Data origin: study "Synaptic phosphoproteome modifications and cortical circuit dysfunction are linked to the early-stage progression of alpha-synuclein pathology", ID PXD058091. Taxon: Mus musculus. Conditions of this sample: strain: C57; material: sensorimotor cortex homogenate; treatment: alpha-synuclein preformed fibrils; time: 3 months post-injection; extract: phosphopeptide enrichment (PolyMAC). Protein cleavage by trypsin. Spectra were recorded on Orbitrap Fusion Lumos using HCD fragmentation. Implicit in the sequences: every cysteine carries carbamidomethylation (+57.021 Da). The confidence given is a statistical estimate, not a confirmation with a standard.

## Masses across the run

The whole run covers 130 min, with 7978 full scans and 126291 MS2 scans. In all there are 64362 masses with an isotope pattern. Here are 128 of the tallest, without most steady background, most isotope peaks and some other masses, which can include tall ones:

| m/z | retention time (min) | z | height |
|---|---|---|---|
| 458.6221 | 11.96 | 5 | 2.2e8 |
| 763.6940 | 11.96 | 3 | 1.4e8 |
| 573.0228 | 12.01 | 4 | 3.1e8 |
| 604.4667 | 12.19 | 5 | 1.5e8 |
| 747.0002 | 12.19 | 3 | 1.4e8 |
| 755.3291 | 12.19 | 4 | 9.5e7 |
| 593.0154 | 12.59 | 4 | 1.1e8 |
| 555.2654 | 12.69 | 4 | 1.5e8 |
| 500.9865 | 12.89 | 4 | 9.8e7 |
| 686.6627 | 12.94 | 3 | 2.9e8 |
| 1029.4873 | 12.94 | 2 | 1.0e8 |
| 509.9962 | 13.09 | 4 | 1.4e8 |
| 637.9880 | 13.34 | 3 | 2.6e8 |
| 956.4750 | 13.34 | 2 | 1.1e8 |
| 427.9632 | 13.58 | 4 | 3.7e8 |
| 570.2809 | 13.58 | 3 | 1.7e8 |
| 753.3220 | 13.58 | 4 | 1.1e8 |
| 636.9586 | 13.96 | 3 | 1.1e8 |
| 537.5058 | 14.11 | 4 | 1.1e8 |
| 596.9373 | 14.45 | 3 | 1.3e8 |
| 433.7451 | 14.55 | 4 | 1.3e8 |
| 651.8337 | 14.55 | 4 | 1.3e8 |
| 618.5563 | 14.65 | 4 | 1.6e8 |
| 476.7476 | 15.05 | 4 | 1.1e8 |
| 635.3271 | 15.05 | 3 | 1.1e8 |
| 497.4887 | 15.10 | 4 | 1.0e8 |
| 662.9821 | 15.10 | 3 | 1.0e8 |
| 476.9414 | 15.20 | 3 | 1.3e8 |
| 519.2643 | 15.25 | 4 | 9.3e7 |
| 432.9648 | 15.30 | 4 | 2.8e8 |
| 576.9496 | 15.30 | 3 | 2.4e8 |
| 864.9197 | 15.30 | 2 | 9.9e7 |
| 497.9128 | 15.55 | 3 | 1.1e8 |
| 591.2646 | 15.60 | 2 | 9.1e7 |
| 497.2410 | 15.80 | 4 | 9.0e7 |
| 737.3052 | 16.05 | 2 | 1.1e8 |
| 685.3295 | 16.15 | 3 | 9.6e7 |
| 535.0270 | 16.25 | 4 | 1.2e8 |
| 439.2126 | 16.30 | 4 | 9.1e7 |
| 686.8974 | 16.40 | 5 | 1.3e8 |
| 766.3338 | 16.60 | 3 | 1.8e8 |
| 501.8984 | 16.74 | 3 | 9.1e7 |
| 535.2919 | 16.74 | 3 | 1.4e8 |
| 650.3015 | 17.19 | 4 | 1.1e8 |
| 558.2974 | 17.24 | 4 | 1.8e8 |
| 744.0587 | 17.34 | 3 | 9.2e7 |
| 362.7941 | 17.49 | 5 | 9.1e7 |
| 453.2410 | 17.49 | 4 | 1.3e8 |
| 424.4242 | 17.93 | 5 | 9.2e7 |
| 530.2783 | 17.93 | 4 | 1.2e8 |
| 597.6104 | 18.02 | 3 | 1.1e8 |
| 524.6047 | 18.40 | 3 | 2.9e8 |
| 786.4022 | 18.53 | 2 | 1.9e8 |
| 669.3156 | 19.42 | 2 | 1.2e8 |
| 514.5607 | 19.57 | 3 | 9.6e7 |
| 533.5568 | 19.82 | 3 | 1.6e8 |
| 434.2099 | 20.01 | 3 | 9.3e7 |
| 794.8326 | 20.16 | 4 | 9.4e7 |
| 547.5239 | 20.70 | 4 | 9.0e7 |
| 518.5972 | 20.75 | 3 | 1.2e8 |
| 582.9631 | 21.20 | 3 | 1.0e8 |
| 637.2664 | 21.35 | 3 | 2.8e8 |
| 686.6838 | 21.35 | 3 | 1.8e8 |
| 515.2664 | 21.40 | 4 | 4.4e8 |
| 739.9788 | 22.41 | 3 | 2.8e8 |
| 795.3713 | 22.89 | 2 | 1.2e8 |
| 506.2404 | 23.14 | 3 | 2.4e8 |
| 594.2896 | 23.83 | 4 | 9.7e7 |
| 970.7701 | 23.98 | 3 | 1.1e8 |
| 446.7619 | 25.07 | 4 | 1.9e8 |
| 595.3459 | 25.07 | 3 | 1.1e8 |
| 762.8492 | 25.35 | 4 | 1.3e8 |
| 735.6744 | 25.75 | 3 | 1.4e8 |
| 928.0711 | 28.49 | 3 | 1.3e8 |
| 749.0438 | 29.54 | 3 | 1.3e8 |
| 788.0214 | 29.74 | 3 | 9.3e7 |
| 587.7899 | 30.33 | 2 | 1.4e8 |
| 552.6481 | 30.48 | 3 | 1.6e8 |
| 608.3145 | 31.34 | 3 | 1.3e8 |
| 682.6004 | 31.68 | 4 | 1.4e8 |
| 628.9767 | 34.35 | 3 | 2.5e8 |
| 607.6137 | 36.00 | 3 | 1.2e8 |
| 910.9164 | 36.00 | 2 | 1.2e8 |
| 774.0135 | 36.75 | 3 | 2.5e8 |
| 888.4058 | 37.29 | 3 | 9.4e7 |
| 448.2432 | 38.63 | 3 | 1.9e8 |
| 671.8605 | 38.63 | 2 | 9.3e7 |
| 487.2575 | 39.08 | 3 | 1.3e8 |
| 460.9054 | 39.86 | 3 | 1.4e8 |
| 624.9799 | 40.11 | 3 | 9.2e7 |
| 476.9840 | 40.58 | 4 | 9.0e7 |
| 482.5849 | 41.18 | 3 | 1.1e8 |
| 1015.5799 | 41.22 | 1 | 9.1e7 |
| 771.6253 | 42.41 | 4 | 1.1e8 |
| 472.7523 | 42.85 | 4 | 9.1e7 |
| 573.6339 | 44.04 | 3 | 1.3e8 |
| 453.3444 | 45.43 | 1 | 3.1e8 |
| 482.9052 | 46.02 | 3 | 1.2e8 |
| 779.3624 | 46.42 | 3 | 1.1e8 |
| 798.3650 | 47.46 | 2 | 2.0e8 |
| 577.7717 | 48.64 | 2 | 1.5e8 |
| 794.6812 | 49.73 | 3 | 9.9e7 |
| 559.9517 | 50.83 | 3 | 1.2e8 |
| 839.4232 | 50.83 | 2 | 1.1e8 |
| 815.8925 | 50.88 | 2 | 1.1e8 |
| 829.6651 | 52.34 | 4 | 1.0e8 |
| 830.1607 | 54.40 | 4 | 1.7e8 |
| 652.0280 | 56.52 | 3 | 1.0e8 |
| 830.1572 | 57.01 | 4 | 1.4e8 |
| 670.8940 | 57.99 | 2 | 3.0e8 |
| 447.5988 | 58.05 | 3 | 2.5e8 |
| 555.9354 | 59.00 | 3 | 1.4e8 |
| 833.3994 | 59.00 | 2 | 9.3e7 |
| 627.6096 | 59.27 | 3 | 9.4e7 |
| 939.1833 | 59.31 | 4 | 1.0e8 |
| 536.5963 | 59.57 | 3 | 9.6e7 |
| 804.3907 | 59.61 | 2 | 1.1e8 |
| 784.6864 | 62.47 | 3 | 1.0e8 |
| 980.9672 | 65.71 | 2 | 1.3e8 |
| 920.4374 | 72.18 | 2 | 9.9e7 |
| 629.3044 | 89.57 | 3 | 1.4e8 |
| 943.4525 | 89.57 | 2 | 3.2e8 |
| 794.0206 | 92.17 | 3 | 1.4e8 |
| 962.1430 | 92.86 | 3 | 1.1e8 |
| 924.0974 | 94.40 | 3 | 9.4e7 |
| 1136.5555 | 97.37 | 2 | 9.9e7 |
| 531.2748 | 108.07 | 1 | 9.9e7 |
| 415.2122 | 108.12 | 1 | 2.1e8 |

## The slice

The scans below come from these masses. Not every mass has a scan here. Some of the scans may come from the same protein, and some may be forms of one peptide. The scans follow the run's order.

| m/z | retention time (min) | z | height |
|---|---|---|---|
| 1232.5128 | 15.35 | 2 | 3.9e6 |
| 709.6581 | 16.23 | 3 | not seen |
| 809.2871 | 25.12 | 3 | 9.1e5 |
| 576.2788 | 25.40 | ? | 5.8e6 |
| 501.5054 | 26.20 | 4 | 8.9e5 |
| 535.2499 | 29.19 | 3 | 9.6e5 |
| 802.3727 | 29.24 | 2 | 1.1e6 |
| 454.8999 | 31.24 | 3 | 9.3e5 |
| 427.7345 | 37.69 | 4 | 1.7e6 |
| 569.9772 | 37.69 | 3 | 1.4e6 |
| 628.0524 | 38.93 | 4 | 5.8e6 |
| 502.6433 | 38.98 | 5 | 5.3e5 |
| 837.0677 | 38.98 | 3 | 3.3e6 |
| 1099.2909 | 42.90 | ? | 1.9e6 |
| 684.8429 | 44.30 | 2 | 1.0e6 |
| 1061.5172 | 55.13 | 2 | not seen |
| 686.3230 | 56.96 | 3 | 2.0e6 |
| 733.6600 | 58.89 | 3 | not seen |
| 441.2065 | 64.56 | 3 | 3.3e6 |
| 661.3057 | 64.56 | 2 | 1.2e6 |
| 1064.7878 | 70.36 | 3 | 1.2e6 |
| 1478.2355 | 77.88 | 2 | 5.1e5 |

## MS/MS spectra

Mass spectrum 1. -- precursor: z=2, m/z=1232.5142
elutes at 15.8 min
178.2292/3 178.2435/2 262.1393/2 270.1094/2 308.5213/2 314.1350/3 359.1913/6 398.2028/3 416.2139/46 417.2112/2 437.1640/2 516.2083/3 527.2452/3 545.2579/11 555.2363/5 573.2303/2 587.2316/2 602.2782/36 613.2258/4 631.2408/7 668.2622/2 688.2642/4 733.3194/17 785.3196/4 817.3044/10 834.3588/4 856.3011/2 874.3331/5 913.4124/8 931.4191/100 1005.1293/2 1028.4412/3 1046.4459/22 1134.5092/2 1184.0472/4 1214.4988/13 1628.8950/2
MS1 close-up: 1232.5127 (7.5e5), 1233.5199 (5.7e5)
Labelled peaks: 602.2782 is y5; 1214.4988 is y10; 314.1350 is b3-H2O; 1134.5092 is b10
Peptide candidates:
1. ETTVTHQEAHDSSRS[+79.9663]DPDSQR at M+1	very weak
2. ETTVTHQEAHDS[+79.9663]SRSDPDSQR at M+1	very weak
3. ETTVTHQEAHDSS[+79.9663]RSDPDSQR at M+1	very weak
4. ETTVT[+79.9663]HQEAHDSSRSDPDSQR at M+1	very weak
From: HCLS1-associated protein X-1 (Hax1, O35387), if the peptide is right

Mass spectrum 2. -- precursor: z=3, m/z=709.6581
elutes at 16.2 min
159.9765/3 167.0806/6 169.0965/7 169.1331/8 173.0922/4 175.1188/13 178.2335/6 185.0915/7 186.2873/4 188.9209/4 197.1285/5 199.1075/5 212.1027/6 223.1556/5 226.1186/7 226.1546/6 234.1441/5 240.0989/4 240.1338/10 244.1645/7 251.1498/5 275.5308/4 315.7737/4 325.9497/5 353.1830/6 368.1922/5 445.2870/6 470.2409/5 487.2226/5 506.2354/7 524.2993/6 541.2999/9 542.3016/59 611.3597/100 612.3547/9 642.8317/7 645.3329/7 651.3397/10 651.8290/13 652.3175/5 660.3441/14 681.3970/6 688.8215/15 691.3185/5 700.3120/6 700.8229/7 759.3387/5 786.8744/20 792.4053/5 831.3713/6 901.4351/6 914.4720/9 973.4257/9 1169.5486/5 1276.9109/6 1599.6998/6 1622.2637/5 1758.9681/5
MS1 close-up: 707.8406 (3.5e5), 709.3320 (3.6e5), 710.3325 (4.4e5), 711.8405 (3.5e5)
Labelled peaks: no assignments
Peptide candidates: no confident match

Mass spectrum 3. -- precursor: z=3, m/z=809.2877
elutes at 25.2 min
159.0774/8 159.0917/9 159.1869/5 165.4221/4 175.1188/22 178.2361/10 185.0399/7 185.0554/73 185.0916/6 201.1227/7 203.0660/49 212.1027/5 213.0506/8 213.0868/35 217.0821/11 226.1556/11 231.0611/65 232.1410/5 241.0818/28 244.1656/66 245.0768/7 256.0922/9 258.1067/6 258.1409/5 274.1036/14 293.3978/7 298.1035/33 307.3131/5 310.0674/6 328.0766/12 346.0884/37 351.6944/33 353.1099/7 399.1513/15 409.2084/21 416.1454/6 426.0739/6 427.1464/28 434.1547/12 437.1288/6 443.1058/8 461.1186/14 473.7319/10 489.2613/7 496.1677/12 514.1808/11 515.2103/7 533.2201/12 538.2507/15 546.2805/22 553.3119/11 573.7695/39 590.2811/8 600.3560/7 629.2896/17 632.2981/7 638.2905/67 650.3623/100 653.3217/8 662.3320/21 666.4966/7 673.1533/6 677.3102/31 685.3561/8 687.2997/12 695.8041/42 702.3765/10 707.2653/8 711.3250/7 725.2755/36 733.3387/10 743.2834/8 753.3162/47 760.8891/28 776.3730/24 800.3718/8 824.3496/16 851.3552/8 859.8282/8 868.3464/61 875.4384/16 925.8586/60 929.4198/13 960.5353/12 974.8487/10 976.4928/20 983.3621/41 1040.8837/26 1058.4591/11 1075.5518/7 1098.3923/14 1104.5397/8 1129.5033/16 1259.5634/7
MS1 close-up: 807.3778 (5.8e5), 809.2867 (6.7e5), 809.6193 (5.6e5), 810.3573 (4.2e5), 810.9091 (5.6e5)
Labelled peaks: 638.2905 is y11^2; 231.0611 is b2; 868.3464 is y15^2; 925.8586 is y16^2; 203.0660 is a2; 753.3162 is y13^2; 695.8041 is y12^2; 983.3621 is y17^2; 573.7695 is y10^2; 346.0884 is b3; 351.6944 is y6^2; 1040.8837 is y18^2; 175.1188 is y1; 546.2805 is y5; 409.2084 is y7^2; 629.2896 is y11-H2O^2; 1129.5033 is y10-NH3; 538.2507 is y9^2; 461.1186 is b4; 1098.3923 is y19^2; 929.4198 is y8-NH3; 687.2997 is y12-NH3^2; 328.0766 is b3-H2O; 217.0821 is DE-CO internal; 1058.4591 is y9-NH3; 473.7319 is y8^2; 702.3765 is y6; 974.8487 is y17-NH3^2; 159.0917 is immonium W; 443.1058 is b4-H2O; 859.8282 is y15-NH3^2; 800.3718 is y7-NH3; 685.3561 is y6-NH3; 213.0506 is b2-H2O; 245.0768 is DE internal; 489.2613 is y4; 673.1533 is b6-H2O; 232.1410 is y2
Peptide candidates:
1. DDDDDDDDDDEAEEDRGAWGR	very strong
From: HCLS1-associated protein X-1 (Hax1, O35387)

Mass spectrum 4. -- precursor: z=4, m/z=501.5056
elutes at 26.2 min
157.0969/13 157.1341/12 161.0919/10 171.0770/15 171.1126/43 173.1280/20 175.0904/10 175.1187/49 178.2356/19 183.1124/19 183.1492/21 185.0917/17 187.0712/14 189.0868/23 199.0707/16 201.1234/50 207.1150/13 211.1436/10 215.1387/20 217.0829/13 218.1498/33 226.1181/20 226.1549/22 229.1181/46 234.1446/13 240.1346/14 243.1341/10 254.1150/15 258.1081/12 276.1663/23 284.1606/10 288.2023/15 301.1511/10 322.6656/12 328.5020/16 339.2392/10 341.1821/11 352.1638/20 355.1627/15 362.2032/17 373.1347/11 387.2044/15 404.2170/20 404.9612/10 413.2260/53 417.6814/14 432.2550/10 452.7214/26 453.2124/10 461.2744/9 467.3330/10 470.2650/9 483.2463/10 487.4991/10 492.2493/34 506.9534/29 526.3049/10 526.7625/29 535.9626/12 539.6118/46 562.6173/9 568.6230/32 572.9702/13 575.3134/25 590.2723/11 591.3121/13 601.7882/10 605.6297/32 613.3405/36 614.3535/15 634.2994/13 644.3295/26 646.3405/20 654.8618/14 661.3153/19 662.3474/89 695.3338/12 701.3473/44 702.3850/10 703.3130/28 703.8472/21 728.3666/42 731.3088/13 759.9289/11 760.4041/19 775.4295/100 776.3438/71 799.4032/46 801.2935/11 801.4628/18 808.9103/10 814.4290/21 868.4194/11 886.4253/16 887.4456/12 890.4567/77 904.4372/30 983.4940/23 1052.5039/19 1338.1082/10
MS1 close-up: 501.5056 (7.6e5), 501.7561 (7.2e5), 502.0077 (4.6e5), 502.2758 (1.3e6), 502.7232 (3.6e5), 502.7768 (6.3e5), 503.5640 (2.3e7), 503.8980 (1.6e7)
Labelled peaks: 413.2260 is y3; 175.1187 is y1; 799.4032 is y7; 539.6118 is y14^3; 171.1126 is b2; 728.3666 is y6; 613.3405 is y5; 492.2493 is y9^2; 568.6230 is y15^3; 526.7625 is y10-H3PO4^2; 983.4940 is y9; 276.1663 is y2; 703.8472 is y12^2; 1052.5039 is y10-H3PO4; 886.4253 is y8; 328.5020 is y9^3; 654.8618 is y12-H3PO4^2; 207.1150 is y3^2; 695.3338 is y12-NH3^2; 759.9289 is y14-H3PO4^2; 868.4194 is y8-H2O; 339.2392 is PLK internal; 467.3330 is PLKK internal; 526.3049 is y4; 808.9103 is y14^2; 483.2463 is y9-H2O^2
Peptide candidates:
1. GLESPLKKS[+79.9663]PSADSIHTR	very strong
From: Phosphatidylinositide phosphatase SAC2 (Inpp5f, Q8CDA1)
Probable second peptide in the scan: LDLSNVQSK (2+, m/z 502.27): 229.1181 is b2; 234.1446 is y2; 362.2032 is y3; 461.2744 is y4; 575.3134 is y5; 662.3474 is y6; 775.4295 is y7; 890.4567 is y8

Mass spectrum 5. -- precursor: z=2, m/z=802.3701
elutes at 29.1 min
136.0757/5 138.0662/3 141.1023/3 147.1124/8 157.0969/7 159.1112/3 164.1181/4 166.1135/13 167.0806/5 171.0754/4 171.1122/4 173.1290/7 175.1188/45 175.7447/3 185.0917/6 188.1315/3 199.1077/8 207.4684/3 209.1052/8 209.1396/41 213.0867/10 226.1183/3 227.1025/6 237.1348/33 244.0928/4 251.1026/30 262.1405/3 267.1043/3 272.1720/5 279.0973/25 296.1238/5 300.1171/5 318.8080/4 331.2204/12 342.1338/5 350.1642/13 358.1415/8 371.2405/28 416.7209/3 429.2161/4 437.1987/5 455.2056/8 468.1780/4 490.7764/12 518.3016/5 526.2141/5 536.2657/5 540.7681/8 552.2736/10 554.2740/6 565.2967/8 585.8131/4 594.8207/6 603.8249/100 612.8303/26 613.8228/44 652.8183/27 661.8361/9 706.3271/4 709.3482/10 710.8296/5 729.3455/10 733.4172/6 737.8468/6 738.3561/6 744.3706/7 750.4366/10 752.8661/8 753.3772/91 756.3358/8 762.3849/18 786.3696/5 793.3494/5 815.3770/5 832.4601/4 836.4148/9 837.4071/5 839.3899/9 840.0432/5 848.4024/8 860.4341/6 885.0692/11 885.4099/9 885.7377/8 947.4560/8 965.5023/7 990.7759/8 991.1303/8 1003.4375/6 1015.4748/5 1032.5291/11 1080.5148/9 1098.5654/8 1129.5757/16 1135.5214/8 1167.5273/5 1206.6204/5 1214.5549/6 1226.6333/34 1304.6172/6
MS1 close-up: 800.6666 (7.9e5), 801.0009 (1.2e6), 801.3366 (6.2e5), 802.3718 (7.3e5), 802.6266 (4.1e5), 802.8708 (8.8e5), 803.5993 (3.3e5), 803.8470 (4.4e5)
Labelled peaks: 603.8249 is y11-H3PO4^2; 753.3772 is prec-H3PO4^2; 175.1188 is y1; 371.2405 is y3; 652.8183 is y11^2; 490.7764 is y9-H3PO4^2; 750.4366 is y7-H3PO4; 358.1415 is PEM internal; 1135.5214 is b11-H3PO4; 157.0969 is a2; 1304.6172 is y11; 185.0917 is b2; 300.1171 is b3; 526.2141 is b5; 167.0806 is b2-H2O
Peptide candidates:
1. SPDPEMVPRGS[+79.9663]PVR	strong
From: Protein transport protein Sec16A (Sec16a, E9QAT4)

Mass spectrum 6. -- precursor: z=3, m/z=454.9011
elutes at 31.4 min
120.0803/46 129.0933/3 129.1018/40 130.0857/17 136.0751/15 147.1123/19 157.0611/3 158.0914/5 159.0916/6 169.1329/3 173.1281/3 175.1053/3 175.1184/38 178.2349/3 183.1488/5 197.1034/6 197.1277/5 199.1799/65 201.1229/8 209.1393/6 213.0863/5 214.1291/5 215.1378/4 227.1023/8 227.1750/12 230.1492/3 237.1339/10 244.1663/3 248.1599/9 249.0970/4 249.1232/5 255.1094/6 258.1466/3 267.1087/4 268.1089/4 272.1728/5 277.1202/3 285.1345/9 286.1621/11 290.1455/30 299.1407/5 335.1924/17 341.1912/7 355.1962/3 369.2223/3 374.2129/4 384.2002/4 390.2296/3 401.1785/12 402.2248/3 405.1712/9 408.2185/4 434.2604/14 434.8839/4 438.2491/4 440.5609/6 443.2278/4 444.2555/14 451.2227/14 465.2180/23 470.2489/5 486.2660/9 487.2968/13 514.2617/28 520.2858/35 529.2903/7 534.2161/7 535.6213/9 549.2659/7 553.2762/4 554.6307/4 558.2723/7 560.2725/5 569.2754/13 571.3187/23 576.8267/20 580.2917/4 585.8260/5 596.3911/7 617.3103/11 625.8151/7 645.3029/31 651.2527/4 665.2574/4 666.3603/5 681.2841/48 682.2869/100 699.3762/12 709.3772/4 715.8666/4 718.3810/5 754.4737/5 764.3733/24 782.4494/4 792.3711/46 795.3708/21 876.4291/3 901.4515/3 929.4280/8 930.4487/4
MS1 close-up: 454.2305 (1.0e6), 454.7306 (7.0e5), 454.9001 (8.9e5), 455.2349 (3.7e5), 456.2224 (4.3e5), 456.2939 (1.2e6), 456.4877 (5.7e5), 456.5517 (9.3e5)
Labelled peaks: 120.0803 is immonium F; 792.3711 is b6; 129.1018 is y1-H2O; 645.3029 is b5; 514.2617 is b4; 764.3733 is a6; 571.3187 is y5; 465.2180 is b7^2; 147.1123 is y1; 130.0857 is y1-NH3; 335.1924 is y3; 434.2604 is y4; 401.1785 is b3; 617.3103 is a5; 286.1621 is y5^2; 486.2660 is a4; 248.1599 is y2; 929.4280 is b7; 549.2659 is b9-H2O^2; 558.2723 is b9^2; 255.1094 is b2-NH3; 249.1232 is b4-NH3^2; 718.3810 is y6; 384.2002 is FHV internal; 230.1492 is y2-H2O
Peptide candidates:
1. DREIMFHVSTK	very strong
From: Rap1 GTPase-activating protein 2 (Rap1gap2, Q5SVL6)

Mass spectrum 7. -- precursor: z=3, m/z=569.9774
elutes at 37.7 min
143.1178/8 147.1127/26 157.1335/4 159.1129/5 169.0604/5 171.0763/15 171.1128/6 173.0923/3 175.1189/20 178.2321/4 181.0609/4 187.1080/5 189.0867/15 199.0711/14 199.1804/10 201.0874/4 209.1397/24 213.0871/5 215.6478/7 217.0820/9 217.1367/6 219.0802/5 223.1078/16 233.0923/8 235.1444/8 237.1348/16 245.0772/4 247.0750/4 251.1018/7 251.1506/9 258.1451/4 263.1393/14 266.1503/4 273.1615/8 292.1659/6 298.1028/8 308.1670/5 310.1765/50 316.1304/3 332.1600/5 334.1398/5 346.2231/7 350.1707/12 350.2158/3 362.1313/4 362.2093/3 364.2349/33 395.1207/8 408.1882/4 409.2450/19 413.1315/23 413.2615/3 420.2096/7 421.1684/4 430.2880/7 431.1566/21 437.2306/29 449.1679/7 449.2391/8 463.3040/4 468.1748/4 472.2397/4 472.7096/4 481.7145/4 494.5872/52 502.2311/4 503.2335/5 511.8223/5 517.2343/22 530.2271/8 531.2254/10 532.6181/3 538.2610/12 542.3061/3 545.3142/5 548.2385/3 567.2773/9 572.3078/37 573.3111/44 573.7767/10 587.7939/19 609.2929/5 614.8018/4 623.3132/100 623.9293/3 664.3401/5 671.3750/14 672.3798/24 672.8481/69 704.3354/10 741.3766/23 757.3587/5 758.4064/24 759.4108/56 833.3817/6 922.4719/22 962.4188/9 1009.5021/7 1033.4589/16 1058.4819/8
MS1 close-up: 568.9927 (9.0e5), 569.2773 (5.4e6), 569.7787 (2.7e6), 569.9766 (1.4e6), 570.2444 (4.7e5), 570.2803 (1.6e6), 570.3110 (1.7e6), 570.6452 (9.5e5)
Labelled peaks: 623.3132 is y11^2; 672.8481 is y12^2; 494.5872 is y13^3; 364.2349 is b3; 437.2306 is y7^2; 758.4064 is b14-H2O^2; 741.3766 is y13^2; 175.1189 is y1; 587.7939 is y10^2; 538.2610 is y9^2; 199.1804 is a2; 273.1615 is y4^2; 1058.4819 is y9-NH3; 215.6478 is y3^2; 346.2231 is b3-H2O; 430.2880 is y3; 545.3142 is y4; 757.3587 is y6-NH3; 664.3401 is y12-NH3^2; 614.8018 is y11-NH3^2; 258.1451 is AVS internal; 463.3040 is b4; 350.2158 is LHV internal; 413.2615 is y3-NH3
Peptide candidates:
1. LLHVAVSDVNDDVRR	very strong
From: 26S proteasome non-ATPase regulatory subunit 1 (Psmd1, Q3TXS7)

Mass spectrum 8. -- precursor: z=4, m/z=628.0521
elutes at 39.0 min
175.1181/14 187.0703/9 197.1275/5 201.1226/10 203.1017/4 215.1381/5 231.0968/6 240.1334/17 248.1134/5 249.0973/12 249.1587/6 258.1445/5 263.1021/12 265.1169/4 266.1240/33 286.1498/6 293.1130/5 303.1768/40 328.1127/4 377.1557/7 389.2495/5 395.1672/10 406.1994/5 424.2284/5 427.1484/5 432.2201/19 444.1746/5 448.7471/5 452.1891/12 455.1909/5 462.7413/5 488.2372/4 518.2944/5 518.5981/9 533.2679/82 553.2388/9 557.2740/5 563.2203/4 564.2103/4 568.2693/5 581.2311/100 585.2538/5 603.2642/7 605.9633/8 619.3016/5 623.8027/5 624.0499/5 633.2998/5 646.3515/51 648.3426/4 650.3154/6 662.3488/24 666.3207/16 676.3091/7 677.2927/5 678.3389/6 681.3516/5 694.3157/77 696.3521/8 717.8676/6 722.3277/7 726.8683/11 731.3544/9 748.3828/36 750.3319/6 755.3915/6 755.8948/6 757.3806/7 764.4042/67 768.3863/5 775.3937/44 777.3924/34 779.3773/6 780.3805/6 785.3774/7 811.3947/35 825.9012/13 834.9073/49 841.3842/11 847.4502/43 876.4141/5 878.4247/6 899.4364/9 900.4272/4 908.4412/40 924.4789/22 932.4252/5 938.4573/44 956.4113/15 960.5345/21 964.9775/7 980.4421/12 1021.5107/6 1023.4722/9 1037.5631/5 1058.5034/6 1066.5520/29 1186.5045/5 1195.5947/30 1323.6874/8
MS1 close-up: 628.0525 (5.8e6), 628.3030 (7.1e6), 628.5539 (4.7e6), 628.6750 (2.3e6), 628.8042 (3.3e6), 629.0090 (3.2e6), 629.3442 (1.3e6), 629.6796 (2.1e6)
Labelled peaks: 581.2311 is b5; 533.2679 is y4; 694.3157 is b6; 646.3515 is y5; 834.9073 is y13^2; 938.4573 is y7; 775.3937 is y6; 908.4412 is y14^2; 303.1768 is y2; 777.3924 is y12^2; 266.1240 is b2; 1195.5947 is y9; 1066.5520 is y8; 662.3488 is y10^2; 432.2201 is y3; 240.1334 is EK-H2O internal; 666.3207 is a6; 956.4113 is b8; 175.1181 is y1; 825.9012 is y13-H2O^2; 263.1021 is FD internal; 249.0973 is b2-NH3; 452.1891 is b4; 726.8683 is y11^2; 841.3842 is b7; 395.1672 is b3; 187.0703 is EG internal; 518.5981 is y12^3; 899.4364 is y14-H2O^2; 553.2388 is a5; 605.9633 is y14^3; 1323.6874 is y10; 676.3091 is b6-H2O; 377.1557 is b3-H2O; 964.9775 is y15^2; 722.3277 is b12^2; 757.3806 is y6-H2O; 231.0968 is TE internal; 286.1498 is y2-NH3; 717.8676 is y11-H2O^2; 677.2927 is b6-NH3; 1186.5045 is b10; 768.3863 is y12-H2O^2; 932.4252 is b15^2; 258.1445 is EK internal; 293.1130 is YE internal; 248.1134 is b2-H2O; 215.1381 is IT internal; 406.1994 is YEI internal; 197.1275 is IT-H2O internal; 444.1746 is QEGE internal; 203.1017 is TE-CO internal; 488.2372 is TEKE internal; 564.2103 is b5-NH3; 265.1169 is YE-CO internal; 563.2203 is b5-H2O
Peptide candidates:
1. HQEGEIFDTEKEKYEITEQR	very strong
From: Large ribosomal subunit protein eL6 (Rpl6, P47911)

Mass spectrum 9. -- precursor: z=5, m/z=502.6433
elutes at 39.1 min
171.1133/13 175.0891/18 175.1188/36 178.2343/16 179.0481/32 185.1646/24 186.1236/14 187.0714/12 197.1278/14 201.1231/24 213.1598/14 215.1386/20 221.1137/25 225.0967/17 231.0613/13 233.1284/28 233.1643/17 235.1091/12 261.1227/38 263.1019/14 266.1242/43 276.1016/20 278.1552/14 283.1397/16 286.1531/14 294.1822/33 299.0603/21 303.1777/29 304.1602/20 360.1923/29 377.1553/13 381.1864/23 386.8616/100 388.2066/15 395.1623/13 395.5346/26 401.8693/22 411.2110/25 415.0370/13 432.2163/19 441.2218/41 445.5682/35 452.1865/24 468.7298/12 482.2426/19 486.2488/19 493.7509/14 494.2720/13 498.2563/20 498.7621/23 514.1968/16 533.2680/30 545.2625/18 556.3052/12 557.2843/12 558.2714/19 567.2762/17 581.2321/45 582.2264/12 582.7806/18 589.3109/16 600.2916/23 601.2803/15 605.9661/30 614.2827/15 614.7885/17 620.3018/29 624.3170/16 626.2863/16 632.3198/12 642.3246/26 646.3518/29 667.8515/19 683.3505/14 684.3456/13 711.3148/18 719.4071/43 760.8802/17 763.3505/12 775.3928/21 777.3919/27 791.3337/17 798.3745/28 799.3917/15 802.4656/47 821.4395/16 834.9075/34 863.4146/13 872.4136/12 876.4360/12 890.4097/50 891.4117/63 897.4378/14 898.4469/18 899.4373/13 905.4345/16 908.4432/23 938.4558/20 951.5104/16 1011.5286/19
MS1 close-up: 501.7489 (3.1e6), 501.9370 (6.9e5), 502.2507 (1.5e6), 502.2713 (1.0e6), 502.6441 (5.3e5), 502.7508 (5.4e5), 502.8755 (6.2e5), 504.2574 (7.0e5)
Same neutral mass as scan 8, in a different charge state and at about the same time. The peaks in common include scan 8's y4, y5, y6, y7, y12^2, y13^2, y14^2 and y14^3.
Labelled peaks: 581.2321 is b5; 266.1242 is b2; 175.1188 is y1; 834.9075 is y13^2; 533.2680 is y4; 605.9661 is y14^3; 646.3518 is y5; 303.1777 is y2; 777.3919 is y12^2; 452.1865 is b4; 908.4432 is y14^2; 775.3928 is y6; 938.4558 is y7; 432.2163 is y3; 286.1531 is y2-NH3; 377.1553 is b3-H2O; 395.1623 is b3; 899.4373 is y14-H2O^2
Peptide candidates:
1. HQEGEIFDTEKEKYEITEQR	very strong
From: Large ribosomal subunit protein eL6 (Rpl6, P47911)
Probable second peptide in the scan: GISHVIVDEIHER (3+, m/z 501.94): 171.1133 is b2; 304.1602 is y2; 441.2218 is y3; 494.2720 is b5; 683.3505 is y5; 798.3745 is y6; 897.4378 is y7

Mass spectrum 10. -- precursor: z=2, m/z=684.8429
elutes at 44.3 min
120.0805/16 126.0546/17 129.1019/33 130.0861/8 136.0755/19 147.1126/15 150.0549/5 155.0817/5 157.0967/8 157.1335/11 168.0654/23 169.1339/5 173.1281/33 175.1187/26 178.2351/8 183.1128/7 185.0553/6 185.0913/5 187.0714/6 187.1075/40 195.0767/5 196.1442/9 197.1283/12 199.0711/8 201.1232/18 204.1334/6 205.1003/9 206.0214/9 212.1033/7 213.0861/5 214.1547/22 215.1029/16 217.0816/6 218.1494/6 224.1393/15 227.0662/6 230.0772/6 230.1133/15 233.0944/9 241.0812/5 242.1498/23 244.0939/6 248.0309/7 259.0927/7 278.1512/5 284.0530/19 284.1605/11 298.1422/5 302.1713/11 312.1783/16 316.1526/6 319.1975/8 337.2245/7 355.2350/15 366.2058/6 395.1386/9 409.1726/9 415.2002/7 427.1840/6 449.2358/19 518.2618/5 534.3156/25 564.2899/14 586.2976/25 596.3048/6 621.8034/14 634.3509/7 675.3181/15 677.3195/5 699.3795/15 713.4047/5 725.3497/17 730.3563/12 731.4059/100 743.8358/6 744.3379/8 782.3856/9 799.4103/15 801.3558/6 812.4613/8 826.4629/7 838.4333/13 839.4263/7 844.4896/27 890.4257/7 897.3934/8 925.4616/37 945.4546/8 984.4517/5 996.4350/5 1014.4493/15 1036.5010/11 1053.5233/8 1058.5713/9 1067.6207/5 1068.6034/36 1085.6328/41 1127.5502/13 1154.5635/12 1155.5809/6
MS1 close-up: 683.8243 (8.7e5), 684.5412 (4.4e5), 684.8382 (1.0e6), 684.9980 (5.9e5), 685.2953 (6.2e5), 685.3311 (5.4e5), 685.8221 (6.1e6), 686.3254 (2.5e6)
Labelled peaks: 187.1075 is a2; 925.4616 is y8; 129.1019 is y1-H2O; 136.0755 is immonium Y; 201.1232 is y2-NH3; 725.3497 is y6; 215.1029 is b2; 147.1126 is y1; 838.4333 is y7; 1154.5635 is y10; 302.1713 is y3-NH3; 1036.5010 is y9-NH3; 1053.5233 is y9; 130.0861 is y1-NH3; 319.1975 is y3; 427.1840 is b4-NH3; 596.3048 is y5; 218.1494 is y2; 316.1526 is b3; 298.1422 is b3-H2O; 518.2618 is y9-H2O^2
Peptide candidates:
1. DVTQSLENYTAK	strong
From: Trafficking protein particle complex subunit 9 (Trappc9, Q3U0M1)
Probable second peptide in the scan: SLTMVEDNEDDDEDGEELLHHHR (4+, m/z 684.54): 175.1187 is y1; 312.1783 is y2; 449.2358 is y3; 586.2976 is y4; 699.3795 is y5; 812.4613 is y6

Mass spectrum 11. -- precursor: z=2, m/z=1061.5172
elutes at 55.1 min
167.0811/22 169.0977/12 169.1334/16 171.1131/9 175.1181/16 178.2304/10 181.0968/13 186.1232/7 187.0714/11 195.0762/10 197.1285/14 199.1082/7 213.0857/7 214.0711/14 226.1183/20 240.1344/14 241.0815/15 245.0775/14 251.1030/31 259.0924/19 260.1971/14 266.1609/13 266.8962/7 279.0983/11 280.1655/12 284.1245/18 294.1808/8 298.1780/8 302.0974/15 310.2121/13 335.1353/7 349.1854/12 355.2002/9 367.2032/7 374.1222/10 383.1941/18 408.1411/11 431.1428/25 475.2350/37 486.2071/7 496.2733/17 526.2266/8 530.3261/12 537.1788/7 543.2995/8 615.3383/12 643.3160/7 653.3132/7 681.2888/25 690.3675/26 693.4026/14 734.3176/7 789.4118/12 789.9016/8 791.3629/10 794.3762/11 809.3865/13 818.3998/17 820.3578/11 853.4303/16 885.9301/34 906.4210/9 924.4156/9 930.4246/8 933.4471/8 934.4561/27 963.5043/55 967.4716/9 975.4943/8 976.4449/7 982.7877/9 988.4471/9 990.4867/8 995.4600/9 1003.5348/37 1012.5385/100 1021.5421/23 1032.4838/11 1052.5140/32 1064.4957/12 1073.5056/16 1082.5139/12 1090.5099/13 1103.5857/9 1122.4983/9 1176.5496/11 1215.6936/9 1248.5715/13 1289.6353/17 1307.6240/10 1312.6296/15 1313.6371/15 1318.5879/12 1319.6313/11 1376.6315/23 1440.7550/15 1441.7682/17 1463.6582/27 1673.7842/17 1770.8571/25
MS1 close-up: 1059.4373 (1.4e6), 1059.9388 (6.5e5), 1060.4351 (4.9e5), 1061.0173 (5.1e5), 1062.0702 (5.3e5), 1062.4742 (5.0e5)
Labelled peaks: 1052.5140 is prec-NH3^2; 431.1428 is b4; 681.2888 is b6; 1441.7682 is y12 M+1; 1440.7550 is y12; 1313.6371 is y11 M+1; 302.0974 is b3; 1312.6296 is y11; 260.1971 is y2; 693.4026 is y6; 1248.5715 is b11-NH3; 809.3865 is b7; 789.4118 is y13^2; 530.3261 is y5; 187.0714 is b2; 791.3629 is b7-H2O; 924.4156 is b8
Peptide candidates:
1. DADEIHKDVQNYYGNVLK at M+1	moderate
2. DADEIHKDVQN[+0.9840]YYGNVLK	very weak
3. DADEIHKDVQ[+0.9840]NYYGNVLK	very weak
From: Arsenite methyltransferase (As3mt, Q91WU5)

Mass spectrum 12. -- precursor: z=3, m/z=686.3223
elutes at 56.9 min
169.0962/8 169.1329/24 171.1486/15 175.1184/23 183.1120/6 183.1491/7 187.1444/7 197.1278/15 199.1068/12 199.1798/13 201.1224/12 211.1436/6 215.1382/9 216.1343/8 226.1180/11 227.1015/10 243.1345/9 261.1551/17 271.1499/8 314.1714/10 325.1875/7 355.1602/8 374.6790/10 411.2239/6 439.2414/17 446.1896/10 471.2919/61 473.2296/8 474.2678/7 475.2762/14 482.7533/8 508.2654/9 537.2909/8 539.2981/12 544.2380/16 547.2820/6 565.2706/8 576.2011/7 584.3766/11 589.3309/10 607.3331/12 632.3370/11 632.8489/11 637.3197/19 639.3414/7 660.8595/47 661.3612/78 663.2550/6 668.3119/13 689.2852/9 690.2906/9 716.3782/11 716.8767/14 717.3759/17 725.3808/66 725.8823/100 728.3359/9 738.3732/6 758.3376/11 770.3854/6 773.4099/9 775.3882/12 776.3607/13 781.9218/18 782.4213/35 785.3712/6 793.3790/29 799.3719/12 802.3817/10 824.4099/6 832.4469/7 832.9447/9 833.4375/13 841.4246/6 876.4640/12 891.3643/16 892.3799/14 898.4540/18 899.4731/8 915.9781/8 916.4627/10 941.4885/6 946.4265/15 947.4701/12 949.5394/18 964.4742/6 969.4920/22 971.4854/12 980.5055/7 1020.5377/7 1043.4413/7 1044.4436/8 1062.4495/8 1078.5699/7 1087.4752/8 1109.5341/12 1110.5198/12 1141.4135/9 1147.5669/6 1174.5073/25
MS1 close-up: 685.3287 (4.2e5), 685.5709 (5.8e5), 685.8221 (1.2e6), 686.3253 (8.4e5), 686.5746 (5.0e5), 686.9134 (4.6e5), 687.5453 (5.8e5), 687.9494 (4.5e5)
Labelled peaks: 793.3790 is y7-H3PO4; 969.4920 is b9; 637.3197 is y5; 898.4540 is b8; 544.2380 is y9^2; 946.4265 is b17-H2O^2; 607.3331 is b5; 589.3309 is b5-H2O; 508.2654 is b4; 1087.4752 is y9; 770.3854 is b6; 411.2239 is y3; 841.4246 is b7
Peptide candidates:
1. LWAHVYAGAPVSS[+79.9663]PEYTK at M+1	weak
2. LWAHVYAGAPVS[+79.9663]SPEYTK at M+1	very weak
From: Ubiquitin-conjugating enzyme E2 K (Ube2k, P61087), if the peptide is right

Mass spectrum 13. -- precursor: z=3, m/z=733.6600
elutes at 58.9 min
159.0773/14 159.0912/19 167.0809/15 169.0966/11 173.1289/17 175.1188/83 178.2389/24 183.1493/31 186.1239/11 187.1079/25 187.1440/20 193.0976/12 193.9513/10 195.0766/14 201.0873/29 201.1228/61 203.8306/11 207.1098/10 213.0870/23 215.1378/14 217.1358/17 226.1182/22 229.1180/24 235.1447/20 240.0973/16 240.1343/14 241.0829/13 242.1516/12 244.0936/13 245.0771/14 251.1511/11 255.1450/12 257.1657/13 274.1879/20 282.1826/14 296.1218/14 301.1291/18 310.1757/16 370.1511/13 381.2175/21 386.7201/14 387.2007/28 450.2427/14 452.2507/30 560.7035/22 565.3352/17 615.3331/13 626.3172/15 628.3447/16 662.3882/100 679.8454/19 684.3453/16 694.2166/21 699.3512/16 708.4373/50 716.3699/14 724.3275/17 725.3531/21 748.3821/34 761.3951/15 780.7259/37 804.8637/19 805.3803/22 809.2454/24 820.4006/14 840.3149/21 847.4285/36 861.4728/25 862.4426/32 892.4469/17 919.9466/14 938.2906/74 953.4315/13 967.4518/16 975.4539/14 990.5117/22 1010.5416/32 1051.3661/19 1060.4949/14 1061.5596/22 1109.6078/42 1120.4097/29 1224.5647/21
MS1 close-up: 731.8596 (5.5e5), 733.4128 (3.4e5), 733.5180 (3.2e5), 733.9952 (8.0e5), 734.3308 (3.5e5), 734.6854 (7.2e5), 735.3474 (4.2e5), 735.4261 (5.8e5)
Labelled peaks: 662.3882 is y6; 938.2906 is b7; 452.2507 is y4; 1120.4097 is b9-H2O; 861.4728 is y8; 809.2454 is b6; 1061.5596 is y10; 560.7035 is b9-H2O^2; 990.5117 is y9; 381.2175 is y3; 840.3149 is b7-H3PO4; 694.2166 is b5; 1051.3661 is b8; 301.1291 is b2; 565.3352 is y5; 310.1757 is y2; 282.1826 is PIA internal; 370.1511 is b3-H3PO4
Peptide candidates:
1. HYS[+79.9663]PEDELSAEAQPIAAYK	very strong
From: AP2 associated kinase 1 (Aak1, A0A571BEI2)

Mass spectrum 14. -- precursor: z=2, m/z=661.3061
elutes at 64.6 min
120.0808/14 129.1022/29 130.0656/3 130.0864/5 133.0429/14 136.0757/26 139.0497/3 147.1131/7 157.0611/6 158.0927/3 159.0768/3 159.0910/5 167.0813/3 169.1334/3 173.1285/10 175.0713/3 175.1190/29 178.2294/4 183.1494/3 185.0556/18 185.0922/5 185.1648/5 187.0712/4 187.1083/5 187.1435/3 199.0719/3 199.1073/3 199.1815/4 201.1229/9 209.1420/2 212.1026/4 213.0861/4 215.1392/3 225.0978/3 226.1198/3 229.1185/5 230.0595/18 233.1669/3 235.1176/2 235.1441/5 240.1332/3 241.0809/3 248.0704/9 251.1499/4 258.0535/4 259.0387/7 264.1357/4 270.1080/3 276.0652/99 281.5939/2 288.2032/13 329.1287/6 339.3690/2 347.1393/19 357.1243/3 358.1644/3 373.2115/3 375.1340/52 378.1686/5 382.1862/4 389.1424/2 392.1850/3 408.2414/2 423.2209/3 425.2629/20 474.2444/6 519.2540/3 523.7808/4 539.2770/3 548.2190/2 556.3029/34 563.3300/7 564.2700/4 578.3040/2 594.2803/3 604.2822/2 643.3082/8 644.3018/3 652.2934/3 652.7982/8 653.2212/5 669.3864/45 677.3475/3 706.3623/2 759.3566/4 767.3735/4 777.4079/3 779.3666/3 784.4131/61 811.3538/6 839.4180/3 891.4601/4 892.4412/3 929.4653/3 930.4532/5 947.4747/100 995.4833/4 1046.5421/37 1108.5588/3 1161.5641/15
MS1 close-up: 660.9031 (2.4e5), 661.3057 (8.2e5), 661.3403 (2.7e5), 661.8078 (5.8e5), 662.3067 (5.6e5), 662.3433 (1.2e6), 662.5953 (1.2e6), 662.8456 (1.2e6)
Labelled peaks: 947.4747 is y7; 276.0652 is b2; 784.4131 is y6; 375.1340 is b3; 669.3864 is y5; 1046.5421 is y8; 556.3029 is y4; 175.1190 is y1; 136.0757 is immonium Y; 425.2629 is y3; 347.1393 is a3; 1161.5641 is y9; 133.0429 is a1; 288.2032 is y2; 201.1229 is DI-CO internal; 248.0704 is a2; 652.7982 is prec-NH3^2; 474.2444 is y7^2; 653.2212 is b5; 930.4532 is y7-NH3; 378.1686 is DVY internal; 229.1185 is DI internal; 523.7808 is y8^2; 251.1499 is HL internal; 258.0535 is b2-H2O; 158.0927 is y1-NH3; 652.2934 is prec-H2O^2; 929.4653 is y7-H2O; 539.2770 is y4-NH3; 392.1850 is YDI internal; 357.1243 is b3-H2O
Peptide candidates:
1. CDVYDIMHLR	very strong
From: NADH dehydrogenase [ubiquinone] 1 alpha subcomplex subunit 9, mitochondrial (Ndufa9, Q9DC69)

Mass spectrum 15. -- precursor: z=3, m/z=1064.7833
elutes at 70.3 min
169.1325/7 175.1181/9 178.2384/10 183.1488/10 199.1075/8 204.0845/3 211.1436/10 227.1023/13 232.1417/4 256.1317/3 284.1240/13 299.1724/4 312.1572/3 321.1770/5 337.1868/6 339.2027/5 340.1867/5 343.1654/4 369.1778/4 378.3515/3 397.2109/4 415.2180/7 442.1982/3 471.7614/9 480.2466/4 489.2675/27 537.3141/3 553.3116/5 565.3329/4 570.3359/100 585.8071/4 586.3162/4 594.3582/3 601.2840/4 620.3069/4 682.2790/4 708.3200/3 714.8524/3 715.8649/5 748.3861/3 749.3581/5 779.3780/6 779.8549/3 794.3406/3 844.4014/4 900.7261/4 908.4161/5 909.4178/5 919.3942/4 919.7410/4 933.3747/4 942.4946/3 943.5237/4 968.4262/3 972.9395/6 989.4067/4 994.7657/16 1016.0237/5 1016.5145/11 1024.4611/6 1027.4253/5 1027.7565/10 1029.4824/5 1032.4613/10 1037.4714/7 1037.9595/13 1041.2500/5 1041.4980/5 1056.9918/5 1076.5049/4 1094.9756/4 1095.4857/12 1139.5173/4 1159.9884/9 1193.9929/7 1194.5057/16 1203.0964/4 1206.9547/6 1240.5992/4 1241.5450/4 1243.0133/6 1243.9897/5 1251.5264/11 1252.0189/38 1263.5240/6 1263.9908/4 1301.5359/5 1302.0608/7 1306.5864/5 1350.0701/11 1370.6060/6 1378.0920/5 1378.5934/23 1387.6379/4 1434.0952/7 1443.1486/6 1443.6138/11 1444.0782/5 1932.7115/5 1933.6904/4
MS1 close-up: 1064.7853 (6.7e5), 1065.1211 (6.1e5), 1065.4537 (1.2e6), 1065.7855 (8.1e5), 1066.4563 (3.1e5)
Labelled peaks: 570.3359 is y5; 284.1240 is PEG internal; 1251.5264 is y21-H3PO4^2; 1350.0701 is y22^2; 211.1436 is b2; 183.1488 is a2; 471.7614 is y8^2; 175.1181 is y1; 1037.4714 is y17^2; 1193.9929 is y20-H3PO4^2; 1243.0133 is y20^2; 972.9395 is y16^2; 779.3780 is y13^2; 553.3116 is y5-NH3; 339.2027 is PLQ internal; 340.1867 is b3; 908.4161 is y15^2; 1378.0920 is y24-H3PO4^2; 369.1778 is GPVD internal; 299.1724 is LQG internal; 585.8071 is y10^2; 397.2109 is b4; 1094.9756 is y18^2; 232.1417 is y2; 480.2466 is PEGPV internal; 312.1572 is PVD internal; 714.8524 is y12^2; 942.4946 is y8
Peptide candidates:
1. LPEGPVDS[+79.9663]EDEEEEEEEIDRTDPLQGR	very strong
From: Rap guanine nucleotide exchange factor (GEF) 6 (Rapgef6, Q5NCJ1)

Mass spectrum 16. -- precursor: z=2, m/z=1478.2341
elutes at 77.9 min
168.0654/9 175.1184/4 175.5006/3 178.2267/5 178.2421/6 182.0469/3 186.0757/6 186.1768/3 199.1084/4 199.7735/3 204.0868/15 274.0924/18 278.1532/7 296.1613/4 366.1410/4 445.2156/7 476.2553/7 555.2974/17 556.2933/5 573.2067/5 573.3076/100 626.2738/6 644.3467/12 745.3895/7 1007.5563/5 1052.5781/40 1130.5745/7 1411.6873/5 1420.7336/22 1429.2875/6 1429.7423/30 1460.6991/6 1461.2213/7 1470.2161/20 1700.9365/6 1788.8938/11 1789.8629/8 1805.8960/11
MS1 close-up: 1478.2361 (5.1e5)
Labelled peaks: 573.3076 is y5; 1052.5781 is y10; 1429.7423 is y13; 555.2974 is y5-H2O; 644.3467 is y6; 1805.8960 is b17-H3PO4; 476.2553 is y4; 278.1532 is y2; 745.3895 is y7; 626.2738 is b6-NH3; 1411.6873 is y13-H2O; 199.1084 is PT internal; 296.1613 is PPT internal
Peptide candidates:
1. QELANSSDVTLPDRPLS[+79.9663]PPLTAPPTMK	moderate
From: Rap1 GTPase-activating protein 2 (Rap1gap2, Q5SVL6), if the peptide is right

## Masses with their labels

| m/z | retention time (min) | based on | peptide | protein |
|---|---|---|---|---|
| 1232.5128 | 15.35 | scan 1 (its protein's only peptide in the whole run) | ETTVTHQEAHDSSRS[+79.9663]DPDSQR at M+1 (only a guess) | Hax1, if the peptide is right (rests on one peptide) |
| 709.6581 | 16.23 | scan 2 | unknown | - |
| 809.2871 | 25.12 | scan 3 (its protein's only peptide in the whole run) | DDDDDDDDDDEAEEDRGAWGR | Hax1 (rests on one peptide) |
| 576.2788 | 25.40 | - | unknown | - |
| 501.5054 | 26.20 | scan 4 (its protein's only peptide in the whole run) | GLESPLKKS[+79.9663]PSADSIHTR | Inpp5f (rests on one peptide) |
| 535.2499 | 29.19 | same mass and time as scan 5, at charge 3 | SPDPEMVPRGS[+79.9663]PVR | Sec16a |
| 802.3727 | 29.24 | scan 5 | SPDPEMVPRGS[+79.9663]PVR | Sec16a |
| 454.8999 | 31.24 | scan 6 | DREIMFHVSTK | Rap1gap2 |
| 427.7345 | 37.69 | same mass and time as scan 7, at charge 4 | LLHVAVSDVNDDVRR | Psmd1 |
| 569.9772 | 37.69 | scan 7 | LLHVAVSDVNDDVRR | Psmd1 |
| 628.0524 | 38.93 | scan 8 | HQEGEIFDTEKEKYEITEQR | Rpl6 |
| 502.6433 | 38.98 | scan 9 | HQEGEIFDTEKEKYEITEQR | Rpl6 |
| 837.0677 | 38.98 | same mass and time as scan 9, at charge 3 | HQEGEIFDTEKEKYEITEQR | Rpl6 |
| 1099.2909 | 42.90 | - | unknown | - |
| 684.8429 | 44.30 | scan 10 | DVTQSLENYTAK | Trappc9 |
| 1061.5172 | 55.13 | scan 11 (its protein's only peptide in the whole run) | DADEIHKDVQNYYGNVLK at M+1 (uncertain) | As3mt (rests on one peptide) |
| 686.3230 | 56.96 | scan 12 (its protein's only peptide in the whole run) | LWAHVYAGAPVSS[+79.9663]PEYTK at M+1 (uncertain) | Ube2k, if the peptide is right (rests on one peptide) |
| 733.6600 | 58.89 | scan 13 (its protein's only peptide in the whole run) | HYS[+79.9663]PEDELSAEAQPIAAYK | Aak1 (rests on one peptide) |
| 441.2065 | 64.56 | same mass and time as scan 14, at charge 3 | CDVYDIMHLR | Ndufa9 |
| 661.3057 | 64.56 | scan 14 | CDVYDIMHLR | Ndufa9 |
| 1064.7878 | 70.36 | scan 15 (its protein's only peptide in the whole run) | LPEGPVDS[+79.9663]EDEEEEEEEIDRTDPLQGR | Rapgef6 (rests on one peptide) |
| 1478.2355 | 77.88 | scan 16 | QELANSSDVTLPDRPLS[+79.9663]PPLTAPPTMK (uncertain) | Rap1gap2, if the peptide is right |